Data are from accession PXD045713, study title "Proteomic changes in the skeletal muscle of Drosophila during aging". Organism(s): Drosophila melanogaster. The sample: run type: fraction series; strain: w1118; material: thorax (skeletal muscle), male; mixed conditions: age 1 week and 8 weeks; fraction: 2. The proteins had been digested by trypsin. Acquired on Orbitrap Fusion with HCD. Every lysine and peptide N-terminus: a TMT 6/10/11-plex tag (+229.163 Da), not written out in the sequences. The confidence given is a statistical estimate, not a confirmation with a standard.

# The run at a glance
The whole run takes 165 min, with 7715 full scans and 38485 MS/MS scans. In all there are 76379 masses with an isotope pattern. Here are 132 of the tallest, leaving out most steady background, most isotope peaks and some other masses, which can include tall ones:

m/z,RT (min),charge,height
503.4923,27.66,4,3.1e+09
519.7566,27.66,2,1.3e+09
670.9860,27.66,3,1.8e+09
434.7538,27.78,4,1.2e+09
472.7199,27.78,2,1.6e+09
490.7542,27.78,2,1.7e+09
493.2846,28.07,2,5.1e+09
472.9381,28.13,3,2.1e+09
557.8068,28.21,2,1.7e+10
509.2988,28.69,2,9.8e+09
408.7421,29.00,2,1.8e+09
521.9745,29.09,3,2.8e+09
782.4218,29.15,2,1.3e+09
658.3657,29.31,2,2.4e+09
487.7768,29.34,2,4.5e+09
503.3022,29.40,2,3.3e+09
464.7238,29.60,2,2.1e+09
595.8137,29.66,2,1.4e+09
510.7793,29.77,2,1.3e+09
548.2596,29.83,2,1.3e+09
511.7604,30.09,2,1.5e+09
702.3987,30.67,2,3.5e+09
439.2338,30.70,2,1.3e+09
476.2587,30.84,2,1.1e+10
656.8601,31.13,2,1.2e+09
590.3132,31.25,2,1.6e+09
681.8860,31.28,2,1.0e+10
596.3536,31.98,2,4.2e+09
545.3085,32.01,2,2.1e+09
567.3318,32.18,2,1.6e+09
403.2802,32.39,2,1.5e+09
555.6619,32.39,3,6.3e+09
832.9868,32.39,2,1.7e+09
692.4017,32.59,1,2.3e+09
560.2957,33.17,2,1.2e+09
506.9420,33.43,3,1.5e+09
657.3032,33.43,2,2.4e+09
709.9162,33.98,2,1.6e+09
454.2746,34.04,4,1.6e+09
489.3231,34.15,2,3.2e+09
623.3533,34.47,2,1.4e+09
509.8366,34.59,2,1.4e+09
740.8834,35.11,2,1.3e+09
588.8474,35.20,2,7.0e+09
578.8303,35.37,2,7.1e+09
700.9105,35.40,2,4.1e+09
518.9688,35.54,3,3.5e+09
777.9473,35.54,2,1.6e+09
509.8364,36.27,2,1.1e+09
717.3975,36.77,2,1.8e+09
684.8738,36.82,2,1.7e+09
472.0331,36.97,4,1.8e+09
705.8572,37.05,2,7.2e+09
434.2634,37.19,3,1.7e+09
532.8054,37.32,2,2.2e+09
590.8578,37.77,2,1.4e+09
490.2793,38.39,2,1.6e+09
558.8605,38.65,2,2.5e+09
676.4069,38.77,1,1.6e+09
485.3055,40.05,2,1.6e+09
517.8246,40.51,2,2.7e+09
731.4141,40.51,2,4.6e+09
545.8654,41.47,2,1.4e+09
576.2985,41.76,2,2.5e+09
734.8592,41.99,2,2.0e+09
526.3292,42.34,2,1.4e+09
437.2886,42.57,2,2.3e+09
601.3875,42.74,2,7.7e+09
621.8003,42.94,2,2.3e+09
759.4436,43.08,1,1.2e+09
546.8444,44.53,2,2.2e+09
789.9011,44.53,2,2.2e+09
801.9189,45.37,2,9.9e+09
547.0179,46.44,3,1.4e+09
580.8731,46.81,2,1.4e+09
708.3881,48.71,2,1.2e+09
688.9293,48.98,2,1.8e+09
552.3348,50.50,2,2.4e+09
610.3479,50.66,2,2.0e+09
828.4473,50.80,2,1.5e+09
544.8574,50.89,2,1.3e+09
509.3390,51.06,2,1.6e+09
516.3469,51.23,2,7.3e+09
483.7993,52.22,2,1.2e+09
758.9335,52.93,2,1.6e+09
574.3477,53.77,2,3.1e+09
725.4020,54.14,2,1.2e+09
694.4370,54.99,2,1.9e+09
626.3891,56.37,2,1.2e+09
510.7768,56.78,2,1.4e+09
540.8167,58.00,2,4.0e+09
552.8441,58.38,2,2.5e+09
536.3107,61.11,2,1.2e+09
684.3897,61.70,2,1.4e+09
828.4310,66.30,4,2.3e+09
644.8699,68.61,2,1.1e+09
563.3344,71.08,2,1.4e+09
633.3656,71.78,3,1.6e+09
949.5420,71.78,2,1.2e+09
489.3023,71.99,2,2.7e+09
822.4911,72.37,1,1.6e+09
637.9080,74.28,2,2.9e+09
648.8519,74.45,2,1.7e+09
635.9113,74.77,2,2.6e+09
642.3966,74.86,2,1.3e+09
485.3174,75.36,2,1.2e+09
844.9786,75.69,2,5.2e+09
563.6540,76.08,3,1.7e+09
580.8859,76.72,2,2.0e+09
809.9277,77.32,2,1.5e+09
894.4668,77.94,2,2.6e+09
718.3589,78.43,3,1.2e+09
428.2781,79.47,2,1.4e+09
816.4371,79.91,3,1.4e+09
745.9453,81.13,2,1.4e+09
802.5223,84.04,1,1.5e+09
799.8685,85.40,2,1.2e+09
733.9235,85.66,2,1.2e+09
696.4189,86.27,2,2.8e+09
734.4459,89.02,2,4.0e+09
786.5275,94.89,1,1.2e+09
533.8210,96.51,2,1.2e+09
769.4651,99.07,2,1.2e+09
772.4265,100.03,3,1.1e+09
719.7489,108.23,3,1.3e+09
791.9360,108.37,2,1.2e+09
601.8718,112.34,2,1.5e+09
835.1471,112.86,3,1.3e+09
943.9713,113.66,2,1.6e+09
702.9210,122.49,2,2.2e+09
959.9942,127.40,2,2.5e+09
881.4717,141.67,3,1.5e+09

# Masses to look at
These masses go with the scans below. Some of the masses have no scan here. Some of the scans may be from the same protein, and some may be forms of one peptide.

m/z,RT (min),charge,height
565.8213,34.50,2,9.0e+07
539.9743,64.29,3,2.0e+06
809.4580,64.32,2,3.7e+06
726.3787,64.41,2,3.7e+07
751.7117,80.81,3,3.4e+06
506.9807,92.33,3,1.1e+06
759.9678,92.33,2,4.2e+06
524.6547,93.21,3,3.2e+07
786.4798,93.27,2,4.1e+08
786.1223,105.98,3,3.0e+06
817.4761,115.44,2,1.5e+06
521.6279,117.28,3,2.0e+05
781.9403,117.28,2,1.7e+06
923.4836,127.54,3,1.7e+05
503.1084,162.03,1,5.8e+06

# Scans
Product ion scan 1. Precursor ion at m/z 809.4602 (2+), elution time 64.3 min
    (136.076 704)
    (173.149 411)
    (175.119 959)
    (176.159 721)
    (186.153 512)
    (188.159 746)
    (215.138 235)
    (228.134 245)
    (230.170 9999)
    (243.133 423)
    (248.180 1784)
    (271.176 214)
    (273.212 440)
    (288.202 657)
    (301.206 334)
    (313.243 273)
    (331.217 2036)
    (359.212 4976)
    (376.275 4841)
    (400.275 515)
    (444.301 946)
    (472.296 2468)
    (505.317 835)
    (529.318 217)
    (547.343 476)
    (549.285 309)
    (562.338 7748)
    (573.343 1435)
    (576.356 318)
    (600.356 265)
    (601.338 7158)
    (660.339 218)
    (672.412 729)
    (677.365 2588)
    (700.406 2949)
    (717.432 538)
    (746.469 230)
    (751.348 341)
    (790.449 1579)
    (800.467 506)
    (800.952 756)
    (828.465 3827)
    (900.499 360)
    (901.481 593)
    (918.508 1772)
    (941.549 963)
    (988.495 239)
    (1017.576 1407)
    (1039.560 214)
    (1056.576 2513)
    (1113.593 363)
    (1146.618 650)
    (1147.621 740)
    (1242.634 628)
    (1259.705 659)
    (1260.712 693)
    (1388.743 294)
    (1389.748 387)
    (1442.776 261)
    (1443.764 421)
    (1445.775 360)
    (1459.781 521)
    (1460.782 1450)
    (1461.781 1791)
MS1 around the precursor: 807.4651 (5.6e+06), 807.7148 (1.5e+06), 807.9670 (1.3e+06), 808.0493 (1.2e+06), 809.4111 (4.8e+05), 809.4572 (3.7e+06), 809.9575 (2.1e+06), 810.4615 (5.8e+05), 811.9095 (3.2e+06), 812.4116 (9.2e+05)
Peaks accounted for: 376.275 -> y1 +K | 505.317 -> y2 +E | 562.338 -> y3 +G | 677.365 -> y4 +D | 790.449 -> y5 +I | 918.508 -> y6 +Q | 1017.576 -> y7 +V | 1146.618 -> y8 +E | 1259.705 -> y9 +L | 359.212 -> b1 +E | 472.296 -> b2 +L | 601.338 -> b3 +E | 700.406 -> b4 +V | 828.465 -> b5 +Q | 941.549 -> b6 +I | 1056.576 -> b7 +D | 1113.593 -> b8 +G | 1242.634 -> b9 +E | 660.339 -> y4-NH3 | 900.499 -> y6-H2O | 901.481 -> y6-NH3 | 331.217 -> a1 | 444.301 -> a2 | 573.343 -> a3 | 672.412 -> a4 | 800.467 -> a5 | 215.138 -> internal LE-CO | 228.134 -> internal VQ | 243.133 -> internal LE | 230.170 -> cleaved tag | 1147.621 -> y8 isotope | 1260.712 -> y9 isotope
Likeliest peptide: ELEVQIDGEK
Conf.: 99%

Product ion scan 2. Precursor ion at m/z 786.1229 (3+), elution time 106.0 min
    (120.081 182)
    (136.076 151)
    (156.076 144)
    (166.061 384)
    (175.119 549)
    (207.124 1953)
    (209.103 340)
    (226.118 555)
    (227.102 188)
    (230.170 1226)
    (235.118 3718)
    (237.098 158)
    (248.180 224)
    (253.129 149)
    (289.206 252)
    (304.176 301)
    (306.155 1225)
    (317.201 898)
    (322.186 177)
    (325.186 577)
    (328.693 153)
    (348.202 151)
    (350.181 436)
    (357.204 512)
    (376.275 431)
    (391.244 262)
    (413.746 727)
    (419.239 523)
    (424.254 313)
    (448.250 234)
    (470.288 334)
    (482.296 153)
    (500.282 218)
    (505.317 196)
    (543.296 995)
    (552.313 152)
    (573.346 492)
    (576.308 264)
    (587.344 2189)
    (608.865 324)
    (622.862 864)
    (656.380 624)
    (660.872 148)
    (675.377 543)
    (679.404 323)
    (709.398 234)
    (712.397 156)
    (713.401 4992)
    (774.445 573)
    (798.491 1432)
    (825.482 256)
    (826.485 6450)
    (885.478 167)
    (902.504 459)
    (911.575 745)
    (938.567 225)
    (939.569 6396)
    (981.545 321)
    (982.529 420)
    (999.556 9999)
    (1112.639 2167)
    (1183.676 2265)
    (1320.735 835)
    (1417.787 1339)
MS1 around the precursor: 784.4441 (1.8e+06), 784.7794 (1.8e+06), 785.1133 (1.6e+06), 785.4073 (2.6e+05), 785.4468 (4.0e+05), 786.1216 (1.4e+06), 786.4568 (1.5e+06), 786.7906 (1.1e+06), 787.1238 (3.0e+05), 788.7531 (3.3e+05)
Peaks accounted for: 175.119 -> y1 +R | 448.250 -> y4 +SSV | 576.308 -> y5 +Q | 675.377 -> y6 +V | 774.445 -> y7 +V | 902.504 -> y8 +Q | 999.556 -> y9 +P | 500.282 -> y9++ | 1112.639 -> y10 +L | 1183.676 -> y11 +A | 1320.735 -> y12 +H | 660.872 -> y12++ | 1417.787 -> y13 +P | 709.398 -> y13++ | 317.201 -> b1 +S | 543.296 -> b3 +PE | 656.380 -> b4 +L | 713.401 -> b5 +G | 826.485 -> b6 +L | 939.569 -> b7 +L | 587.344 -> b9++ +PH | 622.862 -> b10++ +A | 679.404 -> b11++ +L | 885.478 -> y8-NH3 | 981.545 -> y9-H2O | 982.529 -> y9-NH3 | 289.206 -> a1 | 798.491 -> a6 | 911.575 -> a7 | 207.124 -> internal PH-CO | 209.103 -> internal HA | 226.118 -> internal PQ | 227.102 -> internal PE | 235.118 -> internal PH | 306.155 -> internal PHA | 322.186 -> internal HAL | 325.186 -> internal PQV | 348.202 -> internal LPH | 419.239 -> internal LPHA | 424.254 -> internal PQVV | 552.313 -> internal PQVVQ | 230.170 -> cleaved tag
Likeliest peptide: SPELGLLPHALPQVVQSSVR
Conf.: 99%

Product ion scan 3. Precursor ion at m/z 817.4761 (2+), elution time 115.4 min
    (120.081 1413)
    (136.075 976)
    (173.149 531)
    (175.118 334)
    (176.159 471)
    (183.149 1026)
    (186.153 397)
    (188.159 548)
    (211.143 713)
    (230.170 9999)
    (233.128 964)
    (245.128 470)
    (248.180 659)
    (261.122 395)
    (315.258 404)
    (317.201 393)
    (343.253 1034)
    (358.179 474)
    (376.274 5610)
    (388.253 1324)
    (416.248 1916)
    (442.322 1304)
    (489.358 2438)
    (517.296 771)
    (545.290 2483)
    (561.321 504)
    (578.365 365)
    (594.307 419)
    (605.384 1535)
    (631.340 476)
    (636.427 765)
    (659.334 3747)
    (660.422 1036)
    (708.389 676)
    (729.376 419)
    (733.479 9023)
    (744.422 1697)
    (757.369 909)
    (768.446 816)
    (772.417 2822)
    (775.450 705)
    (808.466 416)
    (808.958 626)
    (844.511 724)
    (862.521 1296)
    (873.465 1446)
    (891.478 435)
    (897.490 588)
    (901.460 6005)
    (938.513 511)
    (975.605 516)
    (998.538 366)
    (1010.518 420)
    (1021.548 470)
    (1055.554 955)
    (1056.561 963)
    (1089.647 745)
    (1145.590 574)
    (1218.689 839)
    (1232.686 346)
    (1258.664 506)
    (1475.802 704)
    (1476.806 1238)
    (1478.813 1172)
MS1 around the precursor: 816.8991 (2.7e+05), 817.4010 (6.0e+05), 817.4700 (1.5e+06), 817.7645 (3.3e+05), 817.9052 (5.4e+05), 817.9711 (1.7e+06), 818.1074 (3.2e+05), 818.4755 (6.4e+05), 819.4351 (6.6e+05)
Peaks accounted for: 376.274 -> y1 +K | 489.358 -> y2 +L | 636.427 -> y3 +F | 733.479 -> y4 +P | 862.521 -> y5 +E | 975.605 -> y6 +L | 1089.647 -> y7 +N | 1218.689 -> y8 +E | 416.248 -> b1 +W | 545.290 -> b2 +E | 659.334 -> b3 +N | 772.417 -> b4 +L | 901.460 -> b5 +E | 1258.664 -> b8 +PFL | 844.511 -> y5-H2O | 388.253 -> a1 | 517.296 -> a2 | 631.340 -> a3 | 744.422 -> a4 | 873.465 -> a5 | 808.466 -> precursor-H2O++ | 808.958 -> precursor-NH3++ | 245.128 -> internal PF | 120.081 -> F immonium | 230.170 -> cleaved tag
Likeliest peptide: WENLEPFLK
Conf.: 90%

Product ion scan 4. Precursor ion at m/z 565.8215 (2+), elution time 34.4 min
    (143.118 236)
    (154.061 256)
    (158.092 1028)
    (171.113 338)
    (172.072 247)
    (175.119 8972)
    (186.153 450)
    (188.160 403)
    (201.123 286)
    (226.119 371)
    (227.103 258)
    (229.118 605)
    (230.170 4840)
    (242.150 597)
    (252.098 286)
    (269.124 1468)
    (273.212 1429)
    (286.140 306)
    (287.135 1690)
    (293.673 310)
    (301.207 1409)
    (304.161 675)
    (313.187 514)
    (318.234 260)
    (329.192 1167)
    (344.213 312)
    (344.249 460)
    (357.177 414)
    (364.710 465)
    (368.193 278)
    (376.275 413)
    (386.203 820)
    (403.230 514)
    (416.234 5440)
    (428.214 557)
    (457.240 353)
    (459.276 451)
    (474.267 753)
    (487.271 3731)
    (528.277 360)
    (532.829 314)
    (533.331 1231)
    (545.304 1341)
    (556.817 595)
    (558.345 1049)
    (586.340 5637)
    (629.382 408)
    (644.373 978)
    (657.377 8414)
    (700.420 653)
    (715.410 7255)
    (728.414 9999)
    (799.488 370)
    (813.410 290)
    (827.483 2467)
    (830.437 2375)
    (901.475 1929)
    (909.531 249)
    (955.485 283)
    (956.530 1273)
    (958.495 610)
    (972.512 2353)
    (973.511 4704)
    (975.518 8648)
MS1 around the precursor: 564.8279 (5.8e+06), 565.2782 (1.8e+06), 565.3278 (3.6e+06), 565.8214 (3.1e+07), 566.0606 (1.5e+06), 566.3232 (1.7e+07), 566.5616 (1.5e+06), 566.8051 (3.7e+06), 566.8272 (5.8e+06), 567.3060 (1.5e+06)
Peaks accounted for: 175.119 -> y1 +R | 304.161 -> y2 +E | 403.230 -> y3 +V | 474.267 -> y4 +A | 545.304 -> y5 +A | 644.373 -> y6 +V | 715.410 -> y7 +A | 830.437 -> y8 +D | 301.207 -> b1 +A | 416.234 -> b2 +D | 487.271 -> b3 +A | 586.340 -> b4 +V | 657.377 -> b5 +A | 728.414 -> b6 +A | 827.483 -> b7 +V | 956.530 -> b8 +E | 158.092 -> y1-NH3 | 287.135 -> y2-NH3 | 386.203 -> y3-NH3 | 457.240 -> y4-NH3 | 528.277 -> y5-NH3 | 813.410 -> y8-NH3 | 273.212 -> a1 | 459.276 -> a3 | 558.345 -> a4 | 629.382 -> a5 | 700.420 -> a6 | 799.488 -> a7 | 556.817 -> precursor-H2O++ | 143.118 -> internal AV-CO | 171.113 -> internal AV | 201.123 -> internal VE-CO | 229.118 -> internal VE | 242.150 -> internal AVA | 286.140 -> internal DAV | 313.187 -> internal AVAA | 357.177 -> internal DAVA | 230.170 -> cleaved tag
Likeliest peptide: ADAVAAVER
Conf.: 99%

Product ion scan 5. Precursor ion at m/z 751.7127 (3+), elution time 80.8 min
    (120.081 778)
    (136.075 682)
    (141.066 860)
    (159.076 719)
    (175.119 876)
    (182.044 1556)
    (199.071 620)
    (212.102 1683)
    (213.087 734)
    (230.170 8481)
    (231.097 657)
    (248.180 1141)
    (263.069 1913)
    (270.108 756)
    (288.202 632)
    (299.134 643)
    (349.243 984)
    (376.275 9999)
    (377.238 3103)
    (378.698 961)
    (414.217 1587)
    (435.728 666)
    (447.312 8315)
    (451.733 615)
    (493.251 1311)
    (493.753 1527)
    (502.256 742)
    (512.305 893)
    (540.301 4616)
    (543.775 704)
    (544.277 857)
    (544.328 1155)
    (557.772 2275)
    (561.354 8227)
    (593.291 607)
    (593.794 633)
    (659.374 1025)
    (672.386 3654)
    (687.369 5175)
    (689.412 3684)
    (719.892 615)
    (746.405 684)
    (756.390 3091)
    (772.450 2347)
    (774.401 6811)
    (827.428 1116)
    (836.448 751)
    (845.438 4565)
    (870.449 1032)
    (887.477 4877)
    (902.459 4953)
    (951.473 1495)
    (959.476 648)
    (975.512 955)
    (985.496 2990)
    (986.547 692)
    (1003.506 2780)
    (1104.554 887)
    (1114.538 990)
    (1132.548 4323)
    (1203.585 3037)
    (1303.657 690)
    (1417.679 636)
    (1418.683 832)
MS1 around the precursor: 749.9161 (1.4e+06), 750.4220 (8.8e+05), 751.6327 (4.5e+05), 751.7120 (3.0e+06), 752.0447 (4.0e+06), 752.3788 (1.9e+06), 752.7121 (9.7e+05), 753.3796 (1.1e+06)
Peaks accounted for: 376.275 -> y1 +K | 447.312 -> y2 +A | 561.354 -> y3 +N | 689.412 -> y4 +Q | 836.448 -> y5 +M[Oxidation] | 951.473 -> y6 +D | 377.238 -> b1 +F | 540.301 -> b2 +Y | 687.369 -> b3 +F | 774.401 -> b4 +S | 845.438 -> b5 +A | 902.459 -> b6 +G | 1003.506 -> b7 +T | 1132.548 -> b8 +E | 1203.585 -> b9 +A | 1417.679 -> b11 +VD | 544.328 -> y3-NH3 | 672.386 -> y4-NH3 | 772.450 -> y5-CH4SO | 887.477 -> y6-CH4SO | 986.547 -> y7-CH4SO | 1104.554 -> y8-NH3 | 756.390 -> b4-H2O | 827.428 -> b5-H2O | 985.496 -> b7-H2O | 1114.538 -> b8-H2O | 349.243 -> a1 | 512.305 -> a2 | 659.374 -> a3 | 746.405 -> a4 | 975.512 -> a7 | 141.066 -> internal SA-H2O | 159.076 -> internal SA | 213.087 -> internal TE-H2O | 231.097 -> internal TE | 263.069 -> internal DM[Oxidation] | 120.081 -> F immonium | 136.075 -> Y immonium | 230.170 -> cleaved tag | 1418.683 -> b11 isotope
Likeliest peptide: FYFSAGTEAVDM[Oxidation]QNAK
Conf.: 99%

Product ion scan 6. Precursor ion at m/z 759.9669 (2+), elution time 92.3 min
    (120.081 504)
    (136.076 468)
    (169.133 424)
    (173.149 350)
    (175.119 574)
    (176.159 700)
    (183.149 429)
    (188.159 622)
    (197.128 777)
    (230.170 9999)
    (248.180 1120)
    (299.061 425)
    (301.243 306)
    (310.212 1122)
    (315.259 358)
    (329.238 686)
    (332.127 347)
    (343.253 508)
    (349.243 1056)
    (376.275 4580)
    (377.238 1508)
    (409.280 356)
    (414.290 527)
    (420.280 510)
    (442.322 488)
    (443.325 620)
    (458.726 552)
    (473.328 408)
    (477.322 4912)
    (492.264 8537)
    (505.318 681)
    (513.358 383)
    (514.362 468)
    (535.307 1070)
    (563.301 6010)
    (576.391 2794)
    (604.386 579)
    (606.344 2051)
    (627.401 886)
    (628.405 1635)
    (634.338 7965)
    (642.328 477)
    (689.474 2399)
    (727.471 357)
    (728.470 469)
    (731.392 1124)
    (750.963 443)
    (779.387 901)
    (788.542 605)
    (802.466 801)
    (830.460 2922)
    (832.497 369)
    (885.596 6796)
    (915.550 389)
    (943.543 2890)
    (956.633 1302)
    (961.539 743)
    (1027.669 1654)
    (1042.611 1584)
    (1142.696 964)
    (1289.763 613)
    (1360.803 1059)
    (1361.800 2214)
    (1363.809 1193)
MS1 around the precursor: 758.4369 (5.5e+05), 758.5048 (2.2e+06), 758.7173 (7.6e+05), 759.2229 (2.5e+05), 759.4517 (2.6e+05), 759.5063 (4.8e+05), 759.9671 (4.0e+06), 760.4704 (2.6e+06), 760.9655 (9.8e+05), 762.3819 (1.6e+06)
Peaks accounted for: 376.275 -> y1 +K | 477.322 -> y2 +T | 576.391 -> y3 +V | 689.474 -> y4 +L | 788.542 -> y5 +V | 885.596 -> y6 +P | 956.633 -> y7 +A | 1027.669 -> y8 +A | 1142.696 -> y9 +D | 377.238 -> b1 +F | 492.264 -> b2 +D | 563.301 -> b3 +A | 634.338 -> b4 +A | 731.392 -> b5 +P | 830.460 -> b6 +V | 943.543 -> b7 +L | 1042.611 -> b8 +V | 349.243 -> a1 | 535.307 -> a3 | 606.344 -> a4 | 802.466 -> a6 | 915.550 -> a7 | 750.963 -> precursor-H2O++ | 169.133 -> internal PV-CO | 197.128 -> internal PV | 310.212 -> internal PVL | 409.280 -> internal PVLV | 120.081 -> F immonium | 230.170 -> cleaved tag
Likeliest peptide: FDAAPVLVTK
Conf.: 99%

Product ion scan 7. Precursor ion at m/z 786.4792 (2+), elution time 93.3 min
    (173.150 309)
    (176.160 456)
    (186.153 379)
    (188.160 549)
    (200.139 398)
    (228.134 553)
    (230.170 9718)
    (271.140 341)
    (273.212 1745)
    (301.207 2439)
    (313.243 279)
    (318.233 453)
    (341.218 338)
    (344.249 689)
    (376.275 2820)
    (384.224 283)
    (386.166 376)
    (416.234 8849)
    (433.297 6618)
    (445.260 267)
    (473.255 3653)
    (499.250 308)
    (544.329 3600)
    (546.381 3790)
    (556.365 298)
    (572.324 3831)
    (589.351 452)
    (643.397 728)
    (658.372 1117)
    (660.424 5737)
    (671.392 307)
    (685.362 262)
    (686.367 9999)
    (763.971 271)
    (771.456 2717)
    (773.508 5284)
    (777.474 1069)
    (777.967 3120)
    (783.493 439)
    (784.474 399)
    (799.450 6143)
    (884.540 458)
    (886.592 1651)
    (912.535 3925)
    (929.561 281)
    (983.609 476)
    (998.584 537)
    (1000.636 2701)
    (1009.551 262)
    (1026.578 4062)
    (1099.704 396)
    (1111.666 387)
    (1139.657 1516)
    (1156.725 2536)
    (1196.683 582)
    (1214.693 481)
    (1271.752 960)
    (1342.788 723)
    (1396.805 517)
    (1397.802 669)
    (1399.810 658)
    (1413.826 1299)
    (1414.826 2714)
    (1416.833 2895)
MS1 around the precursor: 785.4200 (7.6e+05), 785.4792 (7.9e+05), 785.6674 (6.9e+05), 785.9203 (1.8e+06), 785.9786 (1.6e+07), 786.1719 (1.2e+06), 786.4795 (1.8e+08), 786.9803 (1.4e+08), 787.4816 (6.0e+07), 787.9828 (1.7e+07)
Peaks accounted for: 376.275 -> y1 +K | 433.297 -> y2 +G | 546.381 -> y3 +L | 660.424 -> y4 +N | 773.508 -> y5 +L | 886.592 -> y6 +I | 1000.636 -> y7 +N | 1099.704 -> y8 +V | 1156.725 -> y9 +G | 1271.752 -> y10 +D | 301.207 -> b1 +A | 416.234 -> b2 +D | 473.255 -> b3 +G | 572.324 -> b4 +V | 686.367 -> b5 +N | 799.450 -> b6 +I | 912.535 -> b7 +L | 1026.578 -> b8 +N | 1139.657 -> b9 +L | 1196.683 -> b10 +G | 643.397 -> y4-NH3 | 983.609 -> y7-NH3 | 1009.551 -> b8-NH3 | 273.212 -> a1 | 445.260 -> a3 | 544.329 -> a4 | 658.372 -> a5 | 771.456 -> a6 | 884.540 -> a7 | 998.584 -> a8 | 1111.666 -> a9 | 777.474 -> precursor-H2O++ | 777.967 -> precursor-NH3++ | 200.139 -> internal NI-CO | 228.134 -> internal NI | 271.140 -> internal GVN | 341.218 -> internal NIL | 384.224 -> internal GVNI | 386.166 -> internal DGVN | 230.170 -> cleaved tag
Likeliest peptide: ADGVNILNLGK
Conf.: 99%

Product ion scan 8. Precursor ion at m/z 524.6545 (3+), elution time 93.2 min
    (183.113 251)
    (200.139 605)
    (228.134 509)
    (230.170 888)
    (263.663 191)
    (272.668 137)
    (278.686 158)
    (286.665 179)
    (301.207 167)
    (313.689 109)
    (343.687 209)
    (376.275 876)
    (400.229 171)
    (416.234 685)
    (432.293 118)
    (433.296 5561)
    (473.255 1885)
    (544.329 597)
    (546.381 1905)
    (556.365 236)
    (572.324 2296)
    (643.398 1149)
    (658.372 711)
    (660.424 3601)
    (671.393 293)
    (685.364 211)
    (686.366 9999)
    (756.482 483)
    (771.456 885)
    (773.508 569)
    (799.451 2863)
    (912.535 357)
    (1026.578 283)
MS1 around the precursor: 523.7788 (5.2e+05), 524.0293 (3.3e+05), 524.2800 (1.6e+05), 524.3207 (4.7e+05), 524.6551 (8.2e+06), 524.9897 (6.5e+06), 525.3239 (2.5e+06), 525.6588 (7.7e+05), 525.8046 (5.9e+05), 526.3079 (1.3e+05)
Same neutral mass as scan 7, in a different charge state and at about the same time. Recurring here: that scan's b6, b7, b8, y1, y2, y3, y4 and y5.
Peaks accounted for: 376.275 -> y1 +K | 433.296 -> y2 +G | 546.381 -> y3 +L | 660.424 -> y4 +N | 773.508 -> y5 +L | 301.207 -> b1 +A | 416.234 -> b2 +D | 473.255 -> b3 +G | 572.324 -> b4 +V | 686.366 -> b5 +N | 799.451 -> b6 +I | 912.535 -> b7 +L | 1026.578 -> b8 +N | 643.398 -> y4-NH3 | 756.482 -> y5-NH3 | 544.329 -> a4 | 658.372 -> a5 | 771.456 -> a6 | 200.139 -> internal NI-CO | 228.134 -> internal NI | 230.170 -> cleaved tag
Likeliest peptide: ADGVNILNLGK
Conf.: 99%

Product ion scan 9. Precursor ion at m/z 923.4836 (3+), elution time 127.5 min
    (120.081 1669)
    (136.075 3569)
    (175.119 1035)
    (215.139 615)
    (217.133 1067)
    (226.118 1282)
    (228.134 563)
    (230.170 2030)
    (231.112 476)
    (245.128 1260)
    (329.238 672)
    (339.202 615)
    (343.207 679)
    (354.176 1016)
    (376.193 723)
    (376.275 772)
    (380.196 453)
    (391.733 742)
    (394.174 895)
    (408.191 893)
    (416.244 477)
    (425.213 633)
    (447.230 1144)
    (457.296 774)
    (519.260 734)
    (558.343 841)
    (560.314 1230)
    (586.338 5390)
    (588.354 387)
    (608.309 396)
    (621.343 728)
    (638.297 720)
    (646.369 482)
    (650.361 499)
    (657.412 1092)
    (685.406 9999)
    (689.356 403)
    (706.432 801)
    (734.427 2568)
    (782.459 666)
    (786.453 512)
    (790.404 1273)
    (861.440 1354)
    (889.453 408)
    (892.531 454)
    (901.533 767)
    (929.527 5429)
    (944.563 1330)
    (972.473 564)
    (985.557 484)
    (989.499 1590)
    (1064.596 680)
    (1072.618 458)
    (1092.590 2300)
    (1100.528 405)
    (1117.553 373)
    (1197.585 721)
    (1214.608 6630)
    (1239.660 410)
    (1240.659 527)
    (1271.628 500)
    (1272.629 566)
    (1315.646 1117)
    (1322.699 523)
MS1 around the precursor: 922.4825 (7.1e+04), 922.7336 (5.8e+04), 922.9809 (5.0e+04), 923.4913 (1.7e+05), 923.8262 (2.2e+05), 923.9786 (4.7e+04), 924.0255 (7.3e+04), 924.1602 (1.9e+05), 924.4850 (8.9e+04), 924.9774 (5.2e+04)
Peaks accounted for: 175.119 -> y1 +R | 376.193 -> y3 +SN | 447.230 -> y4 +A | 560.314 -> y5 +I | 689.356 -> y6 +E | 790.404 -> y7 +T | 861.440 -> y8 +A | 989.499 -> y9 +Q | 1117.553 -> y10 +Q | 1214.608 -> y11 +P | 1315.646 -> y12 +T | 329.238 -> b1 +V | 457.296 -> b2 +Q | 586.338 -> b3 +E | 685.406 -> b4 +V | 782.459 -> b5 +P | 929.527 -> b6 +F | 1092.590 -> b7 +Y | 1239.660 -> b8 +F | 972.473 -> y9-NH3 | 1100.528 -> y10-NH3 | 1197.585 -> y11-NH3 | 1322.699 -> b9-H2O | 558.343 -> a3 | 657.412 -> a4 | 901.533 -> a6 | 1064.596 -> a7 | 215.139 -> internal TL | 217.133 -> internal PF-CO | 226.118 -> internal PQ | 245.128 -> internal PF | 354.176 -> internal PQQ | 408.191 -> internal PFY | 425.213 -> internal PQQA | 120.081 -> F immonium | 136.075 -> Y immonium | 230.170 -> cleaved tag | 1240.659 -> b8 isotope
Likeliest peptide: VQEVPFYFTLTPQQATEIASNR
Conf.: 99%

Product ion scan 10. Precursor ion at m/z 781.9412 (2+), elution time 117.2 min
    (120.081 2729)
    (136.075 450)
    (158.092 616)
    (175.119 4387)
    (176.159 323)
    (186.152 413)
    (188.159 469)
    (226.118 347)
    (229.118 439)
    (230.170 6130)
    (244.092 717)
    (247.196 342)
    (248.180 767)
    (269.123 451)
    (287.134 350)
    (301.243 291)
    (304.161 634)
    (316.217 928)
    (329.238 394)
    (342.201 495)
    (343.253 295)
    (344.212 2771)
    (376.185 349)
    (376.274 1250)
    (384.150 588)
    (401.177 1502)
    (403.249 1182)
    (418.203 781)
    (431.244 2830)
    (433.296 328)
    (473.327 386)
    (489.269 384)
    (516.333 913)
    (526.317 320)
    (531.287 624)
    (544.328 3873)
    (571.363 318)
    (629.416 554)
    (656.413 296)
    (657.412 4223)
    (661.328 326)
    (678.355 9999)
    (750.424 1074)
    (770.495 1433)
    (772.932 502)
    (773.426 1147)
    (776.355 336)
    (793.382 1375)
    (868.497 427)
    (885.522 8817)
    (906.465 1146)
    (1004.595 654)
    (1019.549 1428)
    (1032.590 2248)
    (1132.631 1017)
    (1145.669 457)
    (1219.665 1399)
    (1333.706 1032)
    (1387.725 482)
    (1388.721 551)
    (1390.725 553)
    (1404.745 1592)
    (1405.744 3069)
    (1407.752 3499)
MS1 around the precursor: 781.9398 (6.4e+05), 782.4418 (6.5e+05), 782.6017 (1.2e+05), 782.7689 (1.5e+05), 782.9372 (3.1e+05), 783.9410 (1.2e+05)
Peaks accounted for: 175.119 -> y1 +R | 304.161 -> y2 +E | 418.203 -> y3 +N | 531.287 -> y4 +I | 678.355 -> y5 +F | 793.382 -> y6 +D | 906.465 -> y7 +L | 1019.549 -> y8 +L | 1132.631 -> y9 +L | 1219.665 -> y10 +S | 344.212 -> b1 +N | 431.244 -> b2 +S | 544.328 -> b3 +L | 657.412 -> b4 +L | 770.495 -> b5 +L | 885.522 -> b6 +D | 1032.590 -> b7 +F | 1145.669 -> b8 +I | 158.092 -> y1-NH3 | 287.134 -> y2-NH3 | 401.177 -> y3-NH3 | 661.328 -> y5-NH3 | 776.355 -> y6-NH3 | 526.317 -> b3-H2O | 868.497 -> b6-NH3 | 316.217 -> a1 | 403.249 -> a2 | 516.333 -> a3 | 629.416 -> a4 | 1004.595 -> a7 | 772.932 -> precursor-H2O++ | 773.426 -> precursor-NH3++ | 229.118 -> internal LD | 244.092 -> internal NE | 342.201 -> internal LLD | 376.185 -> internal LDF | 489.269 -> internal LLDF | 120.081 -> F immonium | 230.170 -> cleaved tag
Likeliest peptide: NSLLLDFINER
Conf.: 99%

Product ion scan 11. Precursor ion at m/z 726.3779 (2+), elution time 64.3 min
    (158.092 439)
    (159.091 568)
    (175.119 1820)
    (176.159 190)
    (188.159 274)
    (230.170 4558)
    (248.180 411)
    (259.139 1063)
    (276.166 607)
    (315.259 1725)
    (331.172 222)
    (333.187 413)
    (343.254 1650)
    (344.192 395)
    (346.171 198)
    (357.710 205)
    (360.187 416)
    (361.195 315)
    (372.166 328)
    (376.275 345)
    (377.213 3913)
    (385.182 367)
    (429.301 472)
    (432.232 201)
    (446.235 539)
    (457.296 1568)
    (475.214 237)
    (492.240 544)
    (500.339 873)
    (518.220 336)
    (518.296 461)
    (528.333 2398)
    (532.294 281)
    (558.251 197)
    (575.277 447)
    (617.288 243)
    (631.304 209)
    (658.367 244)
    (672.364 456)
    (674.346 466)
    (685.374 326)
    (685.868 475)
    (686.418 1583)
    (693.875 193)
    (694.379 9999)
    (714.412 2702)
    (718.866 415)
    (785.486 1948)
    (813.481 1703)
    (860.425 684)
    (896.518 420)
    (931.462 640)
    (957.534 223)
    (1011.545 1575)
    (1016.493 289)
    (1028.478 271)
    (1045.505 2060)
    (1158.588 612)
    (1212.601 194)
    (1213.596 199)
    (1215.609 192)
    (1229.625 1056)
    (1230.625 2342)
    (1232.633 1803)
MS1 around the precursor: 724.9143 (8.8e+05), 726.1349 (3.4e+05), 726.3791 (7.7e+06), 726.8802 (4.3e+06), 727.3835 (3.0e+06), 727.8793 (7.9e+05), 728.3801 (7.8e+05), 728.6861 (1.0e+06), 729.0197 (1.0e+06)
Peaks accounted for: 175.119 -> y1 +R | 276.166 -> y2 +T | 377.213 -> y3 +T | 492.240 -> y4 +D | 343.254 -> b1 +I | 457.296 -> b2 +N | 528.333 -> b3 +A | 714.412 -> b4 +W | 813.481 -> b5 +V | 158.092 -> y1-NH3 | 259.139 -> y2-NH3 | 360.187 -> y3-NH3 | 475.214 -> y4-NH3 | 575.277 -> y5-CH4SO | 674.346 -> y6-CH4SO | 860.425 -> y7-CH4SO | 931.462 -> y8-CH4SO | 1045.505 -> y9-CH4SO | 896.518 -> b6-CH4SO | 1011.545 -> b7-CH4SO | 1158.588 -> b8-H2O | 315.259 -> a1 | 429.301 -> a2 | 500.339 -> a3 | 686.418 -> a4 | 785.486 -> a5 | 694.379 -> precursor-CH4SO++ | 372.166 -> internal NAW | 159.091 -> W immonium | 230.170 -> cleaved tag
Likeliest peptide: INAWVM[Oxidation]DTTR
Conf.: 99%

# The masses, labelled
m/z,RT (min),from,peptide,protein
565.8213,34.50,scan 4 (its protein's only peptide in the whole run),ADAVAAVER,Mitochondrial inner membrane protease ATP23 (Q9VJD0) (rests on one peptide)
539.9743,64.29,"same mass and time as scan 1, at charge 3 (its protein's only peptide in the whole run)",ELEVQIDGEK,CG9951 (rests on one peptide)
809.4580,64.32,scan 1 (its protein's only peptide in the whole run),ELEVQIDGEK,CG9951 (rests on one peptide)
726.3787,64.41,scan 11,INAWVM[Oxidation]DTTR,nec
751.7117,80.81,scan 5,FYFSAGTEAVDM[Oxidation]QNAK,nec
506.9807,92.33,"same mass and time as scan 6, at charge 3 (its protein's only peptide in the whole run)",FDAAPVLVTK,Cyp6d2 (rests on one peptide)
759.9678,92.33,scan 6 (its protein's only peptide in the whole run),FDAAPVLVTK,Cyp6d2 (rests on one peptide)
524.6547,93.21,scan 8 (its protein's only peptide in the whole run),ADGVNILNLGK,sta (rests on one peptide)
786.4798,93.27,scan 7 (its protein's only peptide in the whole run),ADGVNILNLGK,sta (rests on one peptide)
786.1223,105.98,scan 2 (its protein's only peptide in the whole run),SPELGLLPHALPQVVQSSVR,RE63961p (B7FNQ9) (rests on one peptide)
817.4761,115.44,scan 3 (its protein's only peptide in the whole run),WENLEPFLK,mahe (rests on one peptide)
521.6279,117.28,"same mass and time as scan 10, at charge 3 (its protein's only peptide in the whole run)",NSLLLDFINER,LD40589p (Q9VHL1) (rests on one peptide)
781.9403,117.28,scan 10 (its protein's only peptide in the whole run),NSLLLDFINER,LD40589p (Q9VHL1) (rests on one peptide)
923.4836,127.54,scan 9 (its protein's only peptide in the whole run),VQEVPFYFTLTPQQATEIASNR,Su(var)2-10 (rests on one peptide)
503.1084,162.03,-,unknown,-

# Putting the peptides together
- Scans 5 and 11: 2 peptides of Serpin, putative (nec, Q9U5W7). These scans cover residues 210-225 and 231-240 of its 476 residues.